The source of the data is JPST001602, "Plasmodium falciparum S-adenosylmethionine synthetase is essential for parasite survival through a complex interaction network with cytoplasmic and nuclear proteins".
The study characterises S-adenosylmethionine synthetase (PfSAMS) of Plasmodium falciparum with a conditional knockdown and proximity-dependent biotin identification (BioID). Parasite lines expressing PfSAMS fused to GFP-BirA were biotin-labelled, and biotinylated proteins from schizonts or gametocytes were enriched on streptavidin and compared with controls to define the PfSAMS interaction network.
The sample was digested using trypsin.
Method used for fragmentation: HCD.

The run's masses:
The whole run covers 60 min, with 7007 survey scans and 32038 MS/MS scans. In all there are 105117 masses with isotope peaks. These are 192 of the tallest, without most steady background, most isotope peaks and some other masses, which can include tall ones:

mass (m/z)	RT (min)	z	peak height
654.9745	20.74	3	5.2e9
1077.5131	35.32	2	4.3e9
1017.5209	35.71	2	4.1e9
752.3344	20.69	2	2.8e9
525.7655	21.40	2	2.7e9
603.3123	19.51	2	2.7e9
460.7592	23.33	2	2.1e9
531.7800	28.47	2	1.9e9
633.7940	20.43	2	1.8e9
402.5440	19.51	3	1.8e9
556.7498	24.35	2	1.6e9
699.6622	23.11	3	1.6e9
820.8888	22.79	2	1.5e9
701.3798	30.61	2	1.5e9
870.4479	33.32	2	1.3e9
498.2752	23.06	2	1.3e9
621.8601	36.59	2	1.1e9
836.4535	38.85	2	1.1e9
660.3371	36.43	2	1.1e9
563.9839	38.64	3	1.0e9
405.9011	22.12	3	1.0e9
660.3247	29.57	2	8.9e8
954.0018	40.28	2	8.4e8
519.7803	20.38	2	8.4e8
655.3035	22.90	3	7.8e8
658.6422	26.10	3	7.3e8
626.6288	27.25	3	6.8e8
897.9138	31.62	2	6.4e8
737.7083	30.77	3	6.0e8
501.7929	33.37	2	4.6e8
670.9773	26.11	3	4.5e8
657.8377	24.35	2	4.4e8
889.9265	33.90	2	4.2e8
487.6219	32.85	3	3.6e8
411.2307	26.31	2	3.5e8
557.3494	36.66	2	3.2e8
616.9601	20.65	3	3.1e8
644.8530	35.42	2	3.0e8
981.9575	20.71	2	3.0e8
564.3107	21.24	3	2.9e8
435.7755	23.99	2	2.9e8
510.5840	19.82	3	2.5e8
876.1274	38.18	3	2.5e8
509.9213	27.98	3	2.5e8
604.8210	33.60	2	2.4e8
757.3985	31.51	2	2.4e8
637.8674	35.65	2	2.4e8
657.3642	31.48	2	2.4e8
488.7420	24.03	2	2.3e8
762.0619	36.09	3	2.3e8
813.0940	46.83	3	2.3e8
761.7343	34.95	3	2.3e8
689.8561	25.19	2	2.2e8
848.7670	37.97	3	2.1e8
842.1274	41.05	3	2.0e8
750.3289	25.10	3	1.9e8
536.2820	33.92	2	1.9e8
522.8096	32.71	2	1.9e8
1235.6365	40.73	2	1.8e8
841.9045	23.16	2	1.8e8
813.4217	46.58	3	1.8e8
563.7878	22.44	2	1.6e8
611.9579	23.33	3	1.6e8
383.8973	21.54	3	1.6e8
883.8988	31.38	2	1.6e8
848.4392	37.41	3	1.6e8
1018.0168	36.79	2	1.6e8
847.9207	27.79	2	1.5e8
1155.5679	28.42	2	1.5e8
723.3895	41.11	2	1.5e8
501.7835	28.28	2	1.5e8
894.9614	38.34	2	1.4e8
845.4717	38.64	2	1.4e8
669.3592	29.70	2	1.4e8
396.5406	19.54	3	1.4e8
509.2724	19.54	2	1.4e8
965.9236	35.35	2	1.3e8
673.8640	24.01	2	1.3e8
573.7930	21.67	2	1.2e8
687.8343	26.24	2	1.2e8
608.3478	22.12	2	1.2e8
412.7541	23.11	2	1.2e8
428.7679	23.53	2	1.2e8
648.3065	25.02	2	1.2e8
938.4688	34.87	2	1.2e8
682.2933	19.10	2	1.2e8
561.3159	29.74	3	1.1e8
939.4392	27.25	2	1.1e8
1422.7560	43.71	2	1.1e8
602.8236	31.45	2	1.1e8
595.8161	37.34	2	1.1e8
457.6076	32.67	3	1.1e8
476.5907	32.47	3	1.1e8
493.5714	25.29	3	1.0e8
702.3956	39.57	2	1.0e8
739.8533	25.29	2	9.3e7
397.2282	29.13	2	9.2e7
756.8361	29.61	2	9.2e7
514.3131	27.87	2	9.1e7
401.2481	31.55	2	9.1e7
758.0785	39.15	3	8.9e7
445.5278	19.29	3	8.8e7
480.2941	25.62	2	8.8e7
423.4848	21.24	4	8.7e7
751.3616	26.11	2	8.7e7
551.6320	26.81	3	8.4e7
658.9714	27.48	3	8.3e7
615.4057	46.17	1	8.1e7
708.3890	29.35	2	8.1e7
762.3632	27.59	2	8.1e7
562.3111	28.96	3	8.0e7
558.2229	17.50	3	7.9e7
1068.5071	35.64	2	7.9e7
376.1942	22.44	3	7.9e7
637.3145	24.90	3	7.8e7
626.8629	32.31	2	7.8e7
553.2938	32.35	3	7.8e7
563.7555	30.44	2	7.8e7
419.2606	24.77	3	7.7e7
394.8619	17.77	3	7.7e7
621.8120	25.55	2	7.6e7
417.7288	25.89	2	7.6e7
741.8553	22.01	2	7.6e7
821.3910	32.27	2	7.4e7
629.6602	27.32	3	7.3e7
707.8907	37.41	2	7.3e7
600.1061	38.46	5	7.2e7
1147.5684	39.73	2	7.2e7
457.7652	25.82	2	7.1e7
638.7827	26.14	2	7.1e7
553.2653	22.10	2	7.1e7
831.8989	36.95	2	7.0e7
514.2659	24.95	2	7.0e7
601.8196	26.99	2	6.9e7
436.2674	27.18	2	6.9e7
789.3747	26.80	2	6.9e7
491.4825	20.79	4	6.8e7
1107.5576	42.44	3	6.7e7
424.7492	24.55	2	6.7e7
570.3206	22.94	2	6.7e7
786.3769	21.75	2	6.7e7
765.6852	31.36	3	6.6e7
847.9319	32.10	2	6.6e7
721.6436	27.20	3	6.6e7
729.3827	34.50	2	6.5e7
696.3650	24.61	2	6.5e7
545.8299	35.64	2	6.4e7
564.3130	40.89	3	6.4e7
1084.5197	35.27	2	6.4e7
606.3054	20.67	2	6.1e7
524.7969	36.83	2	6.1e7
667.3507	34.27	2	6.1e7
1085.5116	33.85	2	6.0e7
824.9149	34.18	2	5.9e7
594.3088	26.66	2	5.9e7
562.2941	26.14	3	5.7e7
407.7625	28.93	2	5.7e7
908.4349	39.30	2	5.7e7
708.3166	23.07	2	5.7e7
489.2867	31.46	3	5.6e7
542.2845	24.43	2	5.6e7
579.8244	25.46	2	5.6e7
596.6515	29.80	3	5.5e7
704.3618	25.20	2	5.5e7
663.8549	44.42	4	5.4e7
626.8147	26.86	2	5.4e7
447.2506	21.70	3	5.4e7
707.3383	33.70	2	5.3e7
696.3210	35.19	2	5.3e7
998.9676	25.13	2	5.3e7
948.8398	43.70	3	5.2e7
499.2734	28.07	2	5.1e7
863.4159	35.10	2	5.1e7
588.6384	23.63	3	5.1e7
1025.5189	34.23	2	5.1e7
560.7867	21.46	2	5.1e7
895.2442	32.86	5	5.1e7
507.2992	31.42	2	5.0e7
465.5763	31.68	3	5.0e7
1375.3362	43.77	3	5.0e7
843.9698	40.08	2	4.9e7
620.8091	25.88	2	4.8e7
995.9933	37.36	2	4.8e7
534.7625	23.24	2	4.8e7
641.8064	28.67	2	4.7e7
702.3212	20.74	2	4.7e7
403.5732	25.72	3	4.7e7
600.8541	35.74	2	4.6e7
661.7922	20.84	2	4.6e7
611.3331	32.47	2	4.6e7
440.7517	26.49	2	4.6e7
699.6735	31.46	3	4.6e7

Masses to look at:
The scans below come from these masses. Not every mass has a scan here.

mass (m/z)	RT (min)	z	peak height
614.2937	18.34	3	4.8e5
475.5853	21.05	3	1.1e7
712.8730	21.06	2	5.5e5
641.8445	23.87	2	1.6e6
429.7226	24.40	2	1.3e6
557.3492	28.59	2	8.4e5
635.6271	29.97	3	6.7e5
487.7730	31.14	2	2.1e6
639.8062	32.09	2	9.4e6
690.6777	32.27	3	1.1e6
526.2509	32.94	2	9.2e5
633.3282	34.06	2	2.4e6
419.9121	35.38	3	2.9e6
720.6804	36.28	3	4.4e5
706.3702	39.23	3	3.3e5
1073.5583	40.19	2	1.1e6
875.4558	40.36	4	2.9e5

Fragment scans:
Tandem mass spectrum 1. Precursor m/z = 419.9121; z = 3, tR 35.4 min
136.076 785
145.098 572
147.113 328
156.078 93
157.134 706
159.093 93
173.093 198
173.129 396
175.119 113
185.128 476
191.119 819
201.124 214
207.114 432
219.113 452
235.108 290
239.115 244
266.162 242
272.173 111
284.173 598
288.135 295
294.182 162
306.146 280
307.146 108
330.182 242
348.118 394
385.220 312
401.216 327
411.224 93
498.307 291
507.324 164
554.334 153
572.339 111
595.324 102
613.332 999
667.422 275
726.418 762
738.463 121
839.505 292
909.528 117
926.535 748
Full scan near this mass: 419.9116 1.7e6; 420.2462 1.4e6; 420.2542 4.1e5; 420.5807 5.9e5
Marked peaks:
| m/z | ion |
|---|---|
| 147.113 | y1+ |
| 284.173 | y2+ |
| 385.220 | y3+ |
| 498.307 | y4+ |
| 613.332 | y5+ |
| 726.418 | y6+ |
| 839.505 | y7+ |
| 926.535 | y8+ |
| 185.128 | b2+ |
| 266.162 | y2-H2O+ |
| 595.324 | y5-H2O+ |
| 401.216 | b4-H2O+ |
| 157.134 | a2+ |
| 173.129 | int. SL-CO |
| 191.119 | int. AF-CO |
| 201.124 | int. SL |
| 207.114 | int. FS-CO |
| 219.113 | int. AF |
| 235.108 | int. FS |
| 239.115 | int. TH |
| 288.135 | int. AFS-H2O |
| 306.146 | int. AFS |
First choice: IAFSLIDLTHK (firm)

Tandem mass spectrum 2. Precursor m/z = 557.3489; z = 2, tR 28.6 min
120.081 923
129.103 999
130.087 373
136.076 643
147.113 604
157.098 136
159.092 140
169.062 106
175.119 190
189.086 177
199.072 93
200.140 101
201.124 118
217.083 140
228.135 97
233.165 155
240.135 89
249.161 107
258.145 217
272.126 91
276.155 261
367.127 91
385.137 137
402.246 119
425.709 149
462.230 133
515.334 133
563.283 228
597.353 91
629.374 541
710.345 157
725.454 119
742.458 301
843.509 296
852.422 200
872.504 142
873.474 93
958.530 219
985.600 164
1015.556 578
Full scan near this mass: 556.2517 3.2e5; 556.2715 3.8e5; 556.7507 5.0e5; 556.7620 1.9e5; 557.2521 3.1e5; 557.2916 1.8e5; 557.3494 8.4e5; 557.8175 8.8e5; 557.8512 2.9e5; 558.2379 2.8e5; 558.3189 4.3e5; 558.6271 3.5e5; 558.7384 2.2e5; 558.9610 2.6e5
Marked peaks:
| m/z | ion |
|---|---|
| 147.113 | y1+ |
| 276.155 | y2+ |
| 872.504 | y7+ |
| 985.600 | y8+ |
| 725.454 | b6+ |
| 129.103 | y1-H2O+ |
| 130.087 | y1-NH3+ |
| 258.145 | y2-H2O+ |
| 233.165 | b4-H2O++ |
First choice: KLQLEILEK (firm)

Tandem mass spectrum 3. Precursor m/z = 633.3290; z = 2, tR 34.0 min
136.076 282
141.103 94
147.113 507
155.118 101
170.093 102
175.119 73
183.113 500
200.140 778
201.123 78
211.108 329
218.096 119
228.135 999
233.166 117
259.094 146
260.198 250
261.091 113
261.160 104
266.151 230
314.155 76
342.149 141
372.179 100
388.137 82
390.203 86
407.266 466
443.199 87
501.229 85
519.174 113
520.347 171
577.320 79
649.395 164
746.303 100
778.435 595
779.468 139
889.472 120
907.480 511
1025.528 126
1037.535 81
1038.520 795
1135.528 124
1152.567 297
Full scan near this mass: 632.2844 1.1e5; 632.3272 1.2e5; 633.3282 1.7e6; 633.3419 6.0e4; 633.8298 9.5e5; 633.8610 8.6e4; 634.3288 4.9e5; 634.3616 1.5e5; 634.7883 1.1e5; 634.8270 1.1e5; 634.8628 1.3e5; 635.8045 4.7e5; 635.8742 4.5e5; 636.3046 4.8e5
Marked peaks:
| m/z | ion |
|---|---|
| 147.113 | y1+ |
| 260.198 | y2+ |
| 407.266 | y3+ |
| 520.347 | y4+ |
| 649.395 | y5+ |
| 778.435 | y6+ |
| 907.480 | y7+ |
| 1038.520 | y8+ |
| 1152.567 | y9+ |
| 228.135 | b2+ |
| 746.303 | b6+ |
| 889.472 | y7-H2O+ |
| 1135.528 | y9-NH3+ |
| 211.108 | b2-NH3+ |
| 342.149 | b3-NH3+ |
| 200.140 | a2+ |
| 233.166 | int. IF-CO |
| 259.094 | int. EE |
| 261.091 | int. ME |
| 261.160 | int. IF |
| 372.179 | int. EEI |
| 388.137 | int. EEE |
| 390.203 | int. EIF |
| 519.174 | int. MEEE |
First choice: LNMEEEIFLK (firm)

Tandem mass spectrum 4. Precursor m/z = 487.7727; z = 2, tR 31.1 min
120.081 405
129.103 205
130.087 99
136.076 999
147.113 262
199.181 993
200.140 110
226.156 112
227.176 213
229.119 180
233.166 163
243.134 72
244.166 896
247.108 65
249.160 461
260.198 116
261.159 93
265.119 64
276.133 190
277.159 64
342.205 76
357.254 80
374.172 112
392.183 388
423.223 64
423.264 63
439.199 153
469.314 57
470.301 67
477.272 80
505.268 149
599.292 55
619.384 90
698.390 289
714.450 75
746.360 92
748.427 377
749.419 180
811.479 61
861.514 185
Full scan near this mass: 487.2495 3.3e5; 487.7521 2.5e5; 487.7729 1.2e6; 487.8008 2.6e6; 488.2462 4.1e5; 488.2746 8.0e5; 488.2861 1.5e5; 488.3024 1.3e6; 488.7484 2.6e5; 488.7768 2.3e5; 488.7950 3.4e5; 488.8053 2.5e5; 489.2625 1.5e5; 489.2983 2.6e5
Marked peaks:
| m/z | ion |
|---|---|
| 147.113 | y1+ |
| 260.198 | y2+ |
| 423.264 | y3+ |
| 698.390 | y5+ |
| 811.479 | y6+ |
| 277.159 | b2+ |
| 129.103 | y1-H2O+ |
| 130.087 | y1-NH3+ |
| 249.160 | a2+ |
| 439.199 | int. FQY |
| 120.081 | F immonium |
| 136.076 | Y immonium |
First choice: YIFQYIK (firm)
Apparently also in the isolation window: IIEVYIPK/2 at m/z 487.80, with b2+ 227.176, y2+ 244.166, y3+ 357.254, y5+ 619.384, y6+ 748.427, y7+ 861.514

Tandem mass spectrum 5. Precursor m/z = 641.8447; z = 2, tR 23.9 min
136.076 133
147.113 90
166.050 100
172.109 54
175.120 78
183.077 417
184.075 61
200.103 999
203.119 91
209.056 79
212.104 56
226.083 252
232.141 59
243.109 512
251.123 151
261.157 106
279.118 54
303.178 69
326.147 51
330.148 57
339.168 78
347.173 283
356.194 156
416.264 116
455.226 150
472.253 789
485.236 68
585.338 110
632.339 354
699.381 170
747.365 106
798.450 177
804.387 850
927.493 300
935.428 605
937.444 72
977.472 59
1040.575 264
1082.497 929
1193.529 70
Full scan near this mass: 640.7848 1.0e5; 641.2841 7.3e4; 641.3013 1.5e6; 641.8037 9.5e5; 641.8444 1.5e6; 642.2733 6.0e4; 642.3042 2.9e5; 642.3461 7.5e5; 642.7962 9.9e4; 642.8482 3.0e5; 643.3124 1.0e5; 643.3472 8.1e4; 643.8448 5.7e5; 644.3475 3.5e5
Marked peaks:
| m/z | ion |
|---|---|
| 147.113 | y1+ |
| 261.157 | y2+ |
| 472.253 | y4+ |
| 585.338 | y5+ |
| 699.381 | y6+ |
| 798.450 | y7+ |
| 927.493 | y8+ |
| 1040.575 | y9+ |
| 243.109 | b2+ |
| 356.194 | b3+ |
| 485.236 | b4+ |
| 455.226 | y4-NH3+ |
| 226.083 | b2-NH3+ |
| 339.168 | b3-NH3+ |
| 326.147 | int. PNN |
First choice: NQLEVNLPNNK (firm)
Apparently also in the isolation window: AQFMGDSELAGR/2 at m/z 641.30, with y1+ 175.120, b2+ 200.103, y2+ 232.141, y3+ 303.178, b3+ 347.173, y4+ 416.264, y6+ 632.339, y7+ 747.365, y8+ 804.387, y9+ 935.428, y10+ 1082.497

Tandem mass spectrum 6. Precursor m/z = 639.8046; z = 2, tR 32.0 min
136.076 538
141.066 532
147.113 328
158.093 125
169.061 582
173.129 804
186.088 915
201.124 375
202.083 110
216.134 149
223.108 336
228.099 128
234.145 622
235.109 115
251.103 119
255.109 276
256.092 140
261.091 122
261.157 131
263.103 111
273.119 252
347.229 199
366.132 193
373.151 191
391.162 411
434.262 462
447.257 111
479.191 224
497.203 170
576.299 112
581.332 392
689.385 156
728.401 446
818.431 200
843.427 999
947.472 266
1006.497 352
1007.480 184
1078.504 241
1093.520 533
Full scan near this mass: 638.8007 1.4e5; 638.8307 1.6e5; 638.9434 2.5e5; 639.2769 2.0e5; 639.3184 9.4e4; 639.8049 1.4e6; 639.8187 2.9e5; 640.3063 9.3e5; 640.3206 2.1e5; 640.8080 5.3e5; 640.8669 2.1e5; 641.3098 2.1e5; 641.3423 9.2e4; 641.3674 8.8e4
Marked peaks:
| m/z | ion |
|---|---|
| 147.113 | y1+ |
| 234.145 | y2+ |
| 347.229 | y3+ |
| 434.262 | y4+ |
| 581.332 | y5+ |
| 728.401 | y6+ |
| 843.427 | y7+ |
| 1006.497 | y8+ |
| 1093.520 | y9+ |
| 186.088 | b2+ |
| 273.119 | b3+ |
| 216.134 | y2-H2O+ |
| 169.061 | b2-NH3+ |
| 255.109 | b3-H2O+ |
| 256.092 | b3-NH3+ |
| 158.093 | a2+ |
| 202.083 | int. NS |
| 223.108 | int. SY-CO |
| 235.109 | int. FS |
| 251.103 | int. SY |
| 263.103 | int. DF |
| 366.132 | int. SYD |
| 497.203 | int. DFFS |
| 136.076 | Y immonium |
First choice: ANSYDFFSISK (firm)
Apparently also in the isolation window: SLMEEIESVGGK/2 at m/z 639.82, with b2+ 201.124, y3+ 261.157, y5+ 447.257, y6+ 576.299, y7+ 689.385, y8+ 818.431, y9+ 947.472, y10+ 1078.504

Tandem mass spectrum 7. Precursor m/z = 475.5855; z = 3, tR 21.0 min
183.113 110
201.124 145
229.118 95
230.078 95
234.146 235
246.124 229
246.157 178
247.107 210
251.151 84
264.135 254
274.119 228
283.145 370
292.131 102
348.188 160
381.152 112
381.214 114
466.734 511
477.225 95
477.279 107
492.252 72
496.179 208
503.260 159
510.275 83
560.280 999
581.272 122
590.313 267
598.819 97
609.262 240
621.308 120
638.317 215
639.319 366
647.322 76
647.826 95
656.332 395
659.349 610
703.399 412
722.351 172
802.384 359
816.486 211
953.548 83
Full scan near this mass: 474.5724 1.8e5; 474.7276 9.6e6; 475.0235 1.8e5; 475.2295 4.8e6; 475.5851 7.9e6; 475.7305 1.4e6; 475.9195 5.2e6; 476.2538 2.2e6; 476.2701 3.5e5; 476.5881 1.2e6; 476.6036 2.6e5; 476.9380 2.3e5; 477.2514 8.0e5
Marked peaks:
| m/z | ion |
|---|---|
| 234.146 | y2+ |
| 348.188 | y3+ |
| 477.225 | y4+ |
| 590.313 | y5+ |
| 703.399 | y6+ |
| 816.486 | y7+ |
| 953.548 | y8+ |
| 477.279 | y8++ |
| 598.819 | y10++ |
| 656.332 | y11++ |
| 229.118 | b2+ |
| 609.262 | b5+ |
| 722.351 | b6+ |
| 647.322 | y11-H2O++ |
| 647.826 | y11-NH3++ |
| 201.124 | a2+ |
| 581.272 | a5+ |
| 381.152 | int. NEH |
| 496.179 | int. DNEH |
First choice: LDNEHIIIENSK (firm)

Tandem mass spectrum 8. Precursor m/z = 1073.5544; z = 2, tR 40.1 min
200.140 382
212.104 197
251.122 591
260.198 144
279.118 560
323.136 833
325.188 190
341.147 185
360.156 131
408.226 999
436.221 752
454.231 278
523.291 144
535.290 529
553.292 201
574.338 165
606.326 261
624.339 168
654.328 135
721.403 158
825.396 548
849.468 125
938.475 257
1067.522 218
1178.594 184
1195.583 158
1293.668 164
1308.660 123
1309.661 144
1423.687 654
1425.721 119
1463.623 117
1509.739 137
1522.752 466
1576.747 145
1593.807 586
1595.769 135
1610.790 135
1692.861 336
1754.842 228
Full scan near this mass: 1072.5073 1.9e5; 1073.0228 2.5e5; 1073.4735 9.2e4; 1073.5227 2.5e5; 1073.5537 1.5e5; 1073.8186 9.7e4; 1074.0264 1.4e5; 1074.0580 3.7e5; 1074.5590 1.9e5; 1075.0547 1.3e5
Marked peaks:
| m/z | ion |
|---|---|
| 523.291 | y4+ |
| 654.328 | y5+ |
| 825.396 | y7+ |
| 938.475 | y8+ |
| 1067.522 | y9+ |
| 1195.583 | y10+ |
| 1308.660 | y11+ |
| 1423.687 | y12+ |
| 1522.752 | y13+ |
| 1593.807 | y14+ |
| 1692.861 | y15+ |
| 341.147 | b3+ |
| 454.231 | b4+ |
| 553.292 | b5+ |
| 624.339 | b6+ |
| 1576.747 | y14-NH3+ |
| 323.136 | b3-H2O+ |
| 436.221 | b4-H2O+ |
| 535.290 | b5-H2O+ |
| 606.326 | b6-H2O+ |
| 212.104 | int. PN |
| 325.188 | int. PNI |
| 1309.661 | y11+ isotope |
First choice: EPNIVAVDLQEIGNMNYVK (firm)

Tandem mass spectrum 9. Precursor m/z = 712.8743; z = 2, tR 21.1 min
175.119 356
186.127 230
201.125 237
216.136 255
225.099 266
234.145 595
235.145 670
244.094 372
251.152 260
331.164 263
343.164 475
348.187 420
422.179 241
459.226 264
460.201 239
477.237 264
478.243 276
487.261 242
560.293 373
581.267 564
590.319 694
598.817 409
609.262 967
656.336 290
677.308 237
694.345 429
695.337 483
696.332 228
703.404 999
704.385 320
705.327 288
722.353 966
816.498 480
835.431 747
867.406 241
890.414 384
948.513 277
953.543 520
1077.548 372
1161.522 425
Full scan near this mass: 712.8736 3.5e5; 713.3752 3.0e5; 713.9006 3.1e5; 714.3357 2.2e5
Same neutral mass as scan 7, at another charge and at about the same time. Recurring here: that scan's y3+, y4+, y5+, y6+, y7+, y8+, y10++ and y11++.
Marked peaks:
| m/z | ion |
|---|---|
| 234.145 | y2+ |
| 348.187 | y3+ |
| 477.237 | y4+ |
| 590.319 | y5+ |
| 703.404 | y6+ |
| 816.498 | y7+ |
| 953.543 | y8+ |
| 598.817 | y10++ |
| 656.336 | y11++ |
| 343.164 | b3+ |
| 609.262 | b5+ |
| 722.353 | b6+ |
| 835.431 | b7+ |
| 948.513 | b8+ |
| 1077.548 | b9+ |
| 216.136 | y2-H2O+ |
| 331.164 | y3-NH3+ |
| 459.226 | y4-H2O+ |
| 460.201 | y4-NH3+ |
| 705.327 | b6-NH3+ |
| 201.125 | a2+ |
| 581.267 | a5+ |
| 244.094 | int. NE |
| 251.152 | int. HI |
First choice: LDNEHIIIENSK (firm)

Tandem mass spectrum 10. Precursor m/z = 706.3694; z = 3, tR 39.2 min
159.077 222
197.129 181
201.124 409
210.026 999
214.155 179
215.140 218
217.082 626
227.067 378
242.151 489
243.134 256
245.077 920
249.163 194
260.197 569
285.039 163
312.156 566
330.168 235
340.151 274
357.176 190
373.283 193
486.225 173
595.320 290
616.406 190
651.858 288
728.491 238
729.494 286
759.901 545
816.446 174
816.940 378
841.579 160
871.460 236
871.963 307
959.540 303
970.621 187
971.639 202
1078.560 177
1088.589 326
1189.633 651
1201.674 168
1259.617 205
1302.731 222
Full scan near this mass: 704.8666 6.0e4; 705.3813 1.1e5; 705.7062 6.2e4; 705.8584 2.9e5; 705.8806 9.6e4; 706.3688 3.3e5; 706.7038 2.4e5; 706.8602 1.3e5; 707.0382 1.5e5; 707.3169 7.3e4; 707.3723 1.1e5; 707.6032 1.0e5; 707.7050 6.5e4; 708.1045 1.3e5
Marked peaks:
| m/z | ion |
|---|---|
| 260.197 | y2+ |
| 373.283 | y3+ |
| 616.406 | y5+ |
| 729.494 | y6+ |
| 959.540 | y8+ |
| 1088.589 | y9+ |
| 1189.633 | y10+ |
| 595.320 | y10++ |
| 1302.731 | y11+ |
| 651.858 | y11++ |
| 759.901 | y13++ |
| 816.446 | y14++ |
| 245.077 | b2+ |
| 486.225 | b4+ |
| 871.460 | y15-H2O++ |
| 871.963 | y15-NH3++ |
| 227.067 | b2-H2O+ |
| 340.151 | b3-H2O+ |
| 217.082 | a2+ |
| 330.168 | a3+ |
| 197.129 | int. LT-H2O |
| 201.124 | int. LS |
| 214.155 | int. IQ-CO |
| 215.140 | int. LT |
| 242.151 | int. IQ |
| 243.134 | int. EL |
| 357.176 | int. DIQ |
First choice: EDIQLSELTEDDIKDILK (firm)

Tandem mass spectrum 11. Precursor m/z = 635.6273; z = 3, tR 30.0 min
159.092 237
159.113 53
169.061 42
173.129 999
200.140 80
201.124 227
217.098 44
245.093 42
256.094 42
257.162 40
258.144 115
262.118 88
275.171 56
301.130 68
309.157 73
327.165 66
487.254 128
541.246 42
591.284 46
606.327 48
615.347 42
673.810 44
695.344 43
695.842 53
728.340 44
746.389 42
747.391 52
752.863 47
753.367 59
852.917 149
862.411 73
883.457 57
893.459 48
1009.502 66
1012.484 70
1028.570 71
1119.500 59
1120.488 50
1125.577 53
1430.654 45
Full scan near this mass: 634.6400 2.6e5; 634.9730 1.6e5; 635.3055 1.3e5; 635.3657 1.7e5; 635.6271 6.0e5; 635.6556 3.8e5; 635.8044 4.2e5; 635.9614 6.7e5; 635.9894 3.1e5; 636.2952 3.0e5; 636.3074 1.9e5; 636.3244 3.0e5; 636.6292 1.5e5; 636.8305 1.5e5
Marked peaks:
| m/z | ion |
|---|---|
| 591.284 | y4+ |
| 728.340 | y5+ |
| 1119.500 | y8+ |
| 673.810 | y10++ |
| 258.144 | y2-H2O+ |
| 169.061 | b2-H2O+ |
| 256.094 | b3-H2O+ |
| 541.246 | b5-H2O+ |
| 159.092 | W immonium |
First choice: EGSVWNINNYHWEEK (good)
Apparently also in the isolation window: SISLDTYIEHMKPDQK/3 at m/z 635.66, with b2+ 201.124, y2+ 275.171, y4+ 487.254, y5+ 615.347, y6+ 746.389, b8+ 893.459, y8+ 1012.484, y9+ 1125.577

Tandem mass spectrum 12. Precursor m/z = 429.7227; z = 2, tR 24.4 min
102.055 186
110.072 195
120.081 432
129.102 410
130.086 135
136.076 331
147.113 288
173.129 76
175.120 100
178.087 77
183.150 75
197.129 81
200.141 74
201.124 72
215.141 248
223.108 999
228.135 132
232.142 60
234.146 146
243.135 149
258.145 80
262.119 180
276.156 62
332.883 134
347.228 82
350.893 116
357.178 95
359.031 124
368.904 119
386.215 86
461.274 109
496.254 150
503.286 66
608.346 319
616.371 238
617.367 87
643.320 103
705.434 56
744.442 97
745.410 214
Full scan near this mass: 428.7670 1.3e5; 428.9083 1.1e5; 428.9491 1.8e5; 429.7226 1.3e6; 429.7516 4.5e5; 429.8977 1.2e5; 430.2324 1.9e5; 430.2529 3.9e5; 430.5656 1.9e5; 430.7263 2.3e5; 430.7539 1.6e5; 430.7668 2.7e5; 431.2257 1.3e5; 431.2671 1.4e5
Marked peaks:
| m/z | ion |
|---|---|
| 147.113 | y1+ |
| 234.146 | y2+ |
| 347.228 | y3+ |
| 461.274 | y4+ |
| 608.346 | y5+ |
| 129.102 | y1-H2O+ |
| 130.086 | y1-NH3+ |
| 223.108 | a2+ |
| 173.129 | int. LS-CO |
| 200.141 | int. NL-CO |
| 201.124 | int. LS |
| 228.135 | int. NL |
| 262.119 | int. FN |
| 120.081 | F immonium |
| 136.076 | Y immonium |
First choice: SYFNLSK (good)

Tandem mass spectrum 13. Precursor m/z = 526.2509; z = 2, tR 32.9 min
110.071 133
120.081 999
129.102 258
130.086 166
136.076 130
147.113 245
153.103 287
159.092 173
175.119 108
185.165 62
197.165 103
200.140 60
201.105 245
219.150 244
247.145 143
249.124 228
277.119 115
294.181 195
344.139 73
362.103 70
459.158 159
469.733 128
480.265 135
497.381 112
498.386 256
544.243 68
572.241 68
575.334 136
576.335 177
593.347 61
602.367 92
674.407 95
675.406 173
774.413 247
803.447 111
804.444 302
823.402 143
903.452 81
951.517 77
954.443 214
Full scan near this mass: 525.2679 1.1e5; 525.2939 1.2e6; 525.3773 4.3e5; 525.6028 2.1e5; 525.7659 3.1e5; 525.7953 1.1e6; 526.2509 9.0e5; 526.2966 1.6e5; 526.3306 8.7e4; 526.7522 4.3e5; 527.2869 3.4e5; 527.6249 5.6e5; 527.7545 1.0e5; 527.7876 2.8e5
Marked peaks:
| m/z | ion |
|---|---|
| 147.113 | y1+ |
| 294.181 | y2+ |
| 480.265 | y3+ |
| 593.347 | y4+ |
| 823.402 | y6+ |
| 954.443 | y7+ |
| 459.158 | b4+ |
| 572.241 | b5+ |
| 129.102 | y1-H2O+ |
| 130.086 | y1-NH3+ |
| 575.334 | y4-H2O+ |
| 201.105 | a2+ |
| 544.243 | a5+ |
| 362.103 | int. MDD |
| 120.081 | F immonium |
| 159.092 | W immonium |
First choice: PMDDIWFK (firm)

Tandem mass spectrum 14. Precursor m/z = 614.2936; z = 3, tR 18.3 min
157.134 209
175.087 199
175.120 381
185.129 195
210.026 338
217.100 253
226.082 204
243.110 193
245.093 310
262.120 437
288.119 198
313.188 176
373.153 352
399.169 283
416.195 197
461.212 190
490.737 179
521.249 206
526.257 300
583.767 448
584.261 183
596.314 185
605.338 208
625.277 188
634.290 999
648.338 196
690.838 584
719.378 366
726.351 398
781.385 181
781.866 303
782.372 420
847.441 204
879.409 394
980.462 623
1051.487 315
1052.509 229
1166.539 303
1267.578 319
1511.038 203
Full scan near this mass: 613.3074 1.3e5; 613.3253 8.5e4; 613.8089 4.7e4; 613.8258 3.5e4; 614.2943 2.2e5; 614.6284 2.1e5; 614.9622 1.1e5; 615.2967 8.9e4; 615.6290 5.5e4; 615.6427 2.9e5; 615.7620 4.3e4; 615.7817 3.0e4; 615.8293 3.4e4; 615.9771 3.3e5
Marked peaks:
| m/z | ion |
|---|---|
| 175.120 | y1+ |
| 605.338 | y5+ |
| 719.378 | y6+ |
| 879.409 | y7+ |
| 980.462 | y8+ |
| 490.737 | y8++ |
| 1051.487 | y9+ |
| 526.257 | y9++ |
| 1166.539 | y10+ |
| 583.767 | y10++ |
| 1267.578 | y11+ |
| 634.290 | y11++ |
| 690.838 | y12++ |
| 726.351 | y13++ |
| 262.120 | b2+ |
| 461.212 | b4+ |
| 625.277 | y11-H2O++ |
| 781.385 | y14-H2O++ |
| 781.866 | y14-NH3++ |
| 245.093 | b2-NH3+ |
| 373.153 | b3-NH3+ |
| 157.134 | int. AL-CO |
| 185.129 | int. AL |
| 243.110 | int. NQ |
| 288.119 | int. TDA |
| 313.188 | int. QAL |
| 782.372 | y14-NH3++ isotope |
First choice: FNQALTDATC[Carbamidomethyl]NSTNKR (firm)

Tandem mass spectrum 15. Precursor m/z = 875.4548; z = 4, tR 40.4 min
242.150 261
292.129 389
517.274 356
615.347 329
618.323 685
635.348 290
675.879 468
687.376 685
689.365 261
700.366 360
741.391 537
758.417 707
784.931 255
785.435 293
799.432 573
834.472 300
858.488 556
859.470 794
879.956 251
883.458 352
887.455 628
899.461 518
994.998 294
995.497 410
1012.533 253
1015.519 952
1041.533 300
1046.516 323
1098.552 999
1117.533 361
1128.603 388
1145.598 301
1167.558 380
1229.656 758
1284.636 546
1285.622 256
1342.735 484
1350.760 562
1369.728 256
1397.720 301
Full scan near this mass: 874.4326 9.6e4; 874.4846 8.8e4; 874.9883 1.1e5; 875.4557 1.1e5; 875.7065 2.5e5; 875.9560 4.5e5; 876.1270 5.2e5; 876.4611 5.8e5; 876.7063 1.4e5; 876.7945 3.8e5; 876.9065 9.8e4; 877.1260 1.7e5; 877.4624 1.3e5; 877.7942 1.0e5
Marked peaks:
| m/z | ion |
|---|---|
| 899.461 | y7+ |
| 1012.533 | y8+ |
| 784.931 | y14++ |
| 834.472 | y15++ |
| 883.458 | b8+ |
| 1046.516 | b9+ |
| 1145.598 | b10+ |
| 995.497 | y8-NH3+ |
| 1350.760 | y12-H2O+ |
| 675.879 | y12-H2O++ |
| 785.435 | y14++ isotope |
First choice: SPNVKDEIYVSGADIENVSLTAALIHQSVLC[Carbamidomethyl]R (tentative)
Apparently also in the isolation window: RVEESVVNQGWITLQEAGINLDR/3 at m/z 876.13, with y4+ 517.274, b6+ 700.366, y7+ 758.417, b7+ 799.432, y9+ 1015.519, b9+ 1041.533, y10+ 1128.603, y11+ 1229.656, b11+ 1284.636, y12+ 1342.735, b12+ 1397.720

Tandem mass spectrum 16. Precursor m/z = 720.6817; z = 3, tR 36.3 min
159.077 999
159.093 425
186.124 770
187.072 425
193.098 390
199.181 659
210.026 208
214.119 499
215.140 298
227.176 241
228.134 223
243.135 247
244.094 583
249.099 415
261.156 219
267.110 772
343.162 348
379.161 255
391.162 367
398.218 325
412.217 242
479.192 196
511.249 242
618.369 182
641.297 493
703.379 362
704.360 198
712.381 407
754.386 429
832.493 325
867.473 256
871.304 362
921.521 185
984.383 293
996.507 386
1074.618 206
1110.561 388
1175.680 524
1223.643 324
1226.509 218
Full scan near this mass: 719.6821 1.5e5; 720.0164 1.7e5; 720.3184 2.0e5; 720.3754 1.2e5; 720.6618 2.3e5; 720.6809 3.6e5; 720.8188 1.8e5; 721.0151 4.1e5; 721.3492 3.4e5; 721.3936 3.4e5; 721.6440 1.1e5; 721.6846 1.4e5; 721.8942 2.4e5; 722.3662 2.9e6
Marked peaks:
| m/z | ion |
|---|---|
| 261.156 | y2+ |
| 398.218 | y3+ |
| 641.297 | y5+ |
| 754.386 | y6+ |
| 867.473 | y7+ |
| 996.507 | y8+ |
| 1110.561 | y9+ |
| 1223.643 | y10+ |
| 187.072 | b2+ |
| 244.094 | b3+ |
| 159.077 | a2+ |
| 379.161 | int. YNT |
First choice: N[Deamidated]AGYNTTDVLNELINEHNK (good)

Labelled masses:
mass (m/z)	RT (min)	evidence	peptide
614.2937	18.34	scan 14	FNQALTDATC[Carbamidomethyl]NSTNKR
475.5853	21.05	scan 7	LDNEHIIIENSK
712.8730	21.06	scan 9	LDNEHIIIENSK
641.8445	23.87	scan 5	NQLEVNLPNNK
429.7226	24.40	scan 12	SYFNLSK
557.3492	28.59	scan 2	KLQLEILEK
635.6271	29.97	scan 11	EGSVWNINNYHWEEK
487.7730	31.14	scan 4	YIFQYIK
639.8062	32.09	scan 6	ANSYDFFSISK
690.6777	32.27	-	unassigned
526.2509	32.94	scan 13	PMDDIWFK
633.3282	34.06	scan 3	LNMEEEIFLK
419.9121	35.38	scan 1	IAFSLIDLTHK
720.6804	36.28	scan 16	N[Deamidated]AGYNTTDVLNELINEHNK
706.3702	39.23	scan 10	EDIQLSELTEDDIKDILK
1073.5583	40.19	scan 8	EPNIVAVDLQEIGNMNYVK
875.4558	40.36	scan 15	SPNVKDEIYVSGADIENVSLTAALIHQSVLC[Carbamidomethyl]R (uncertain)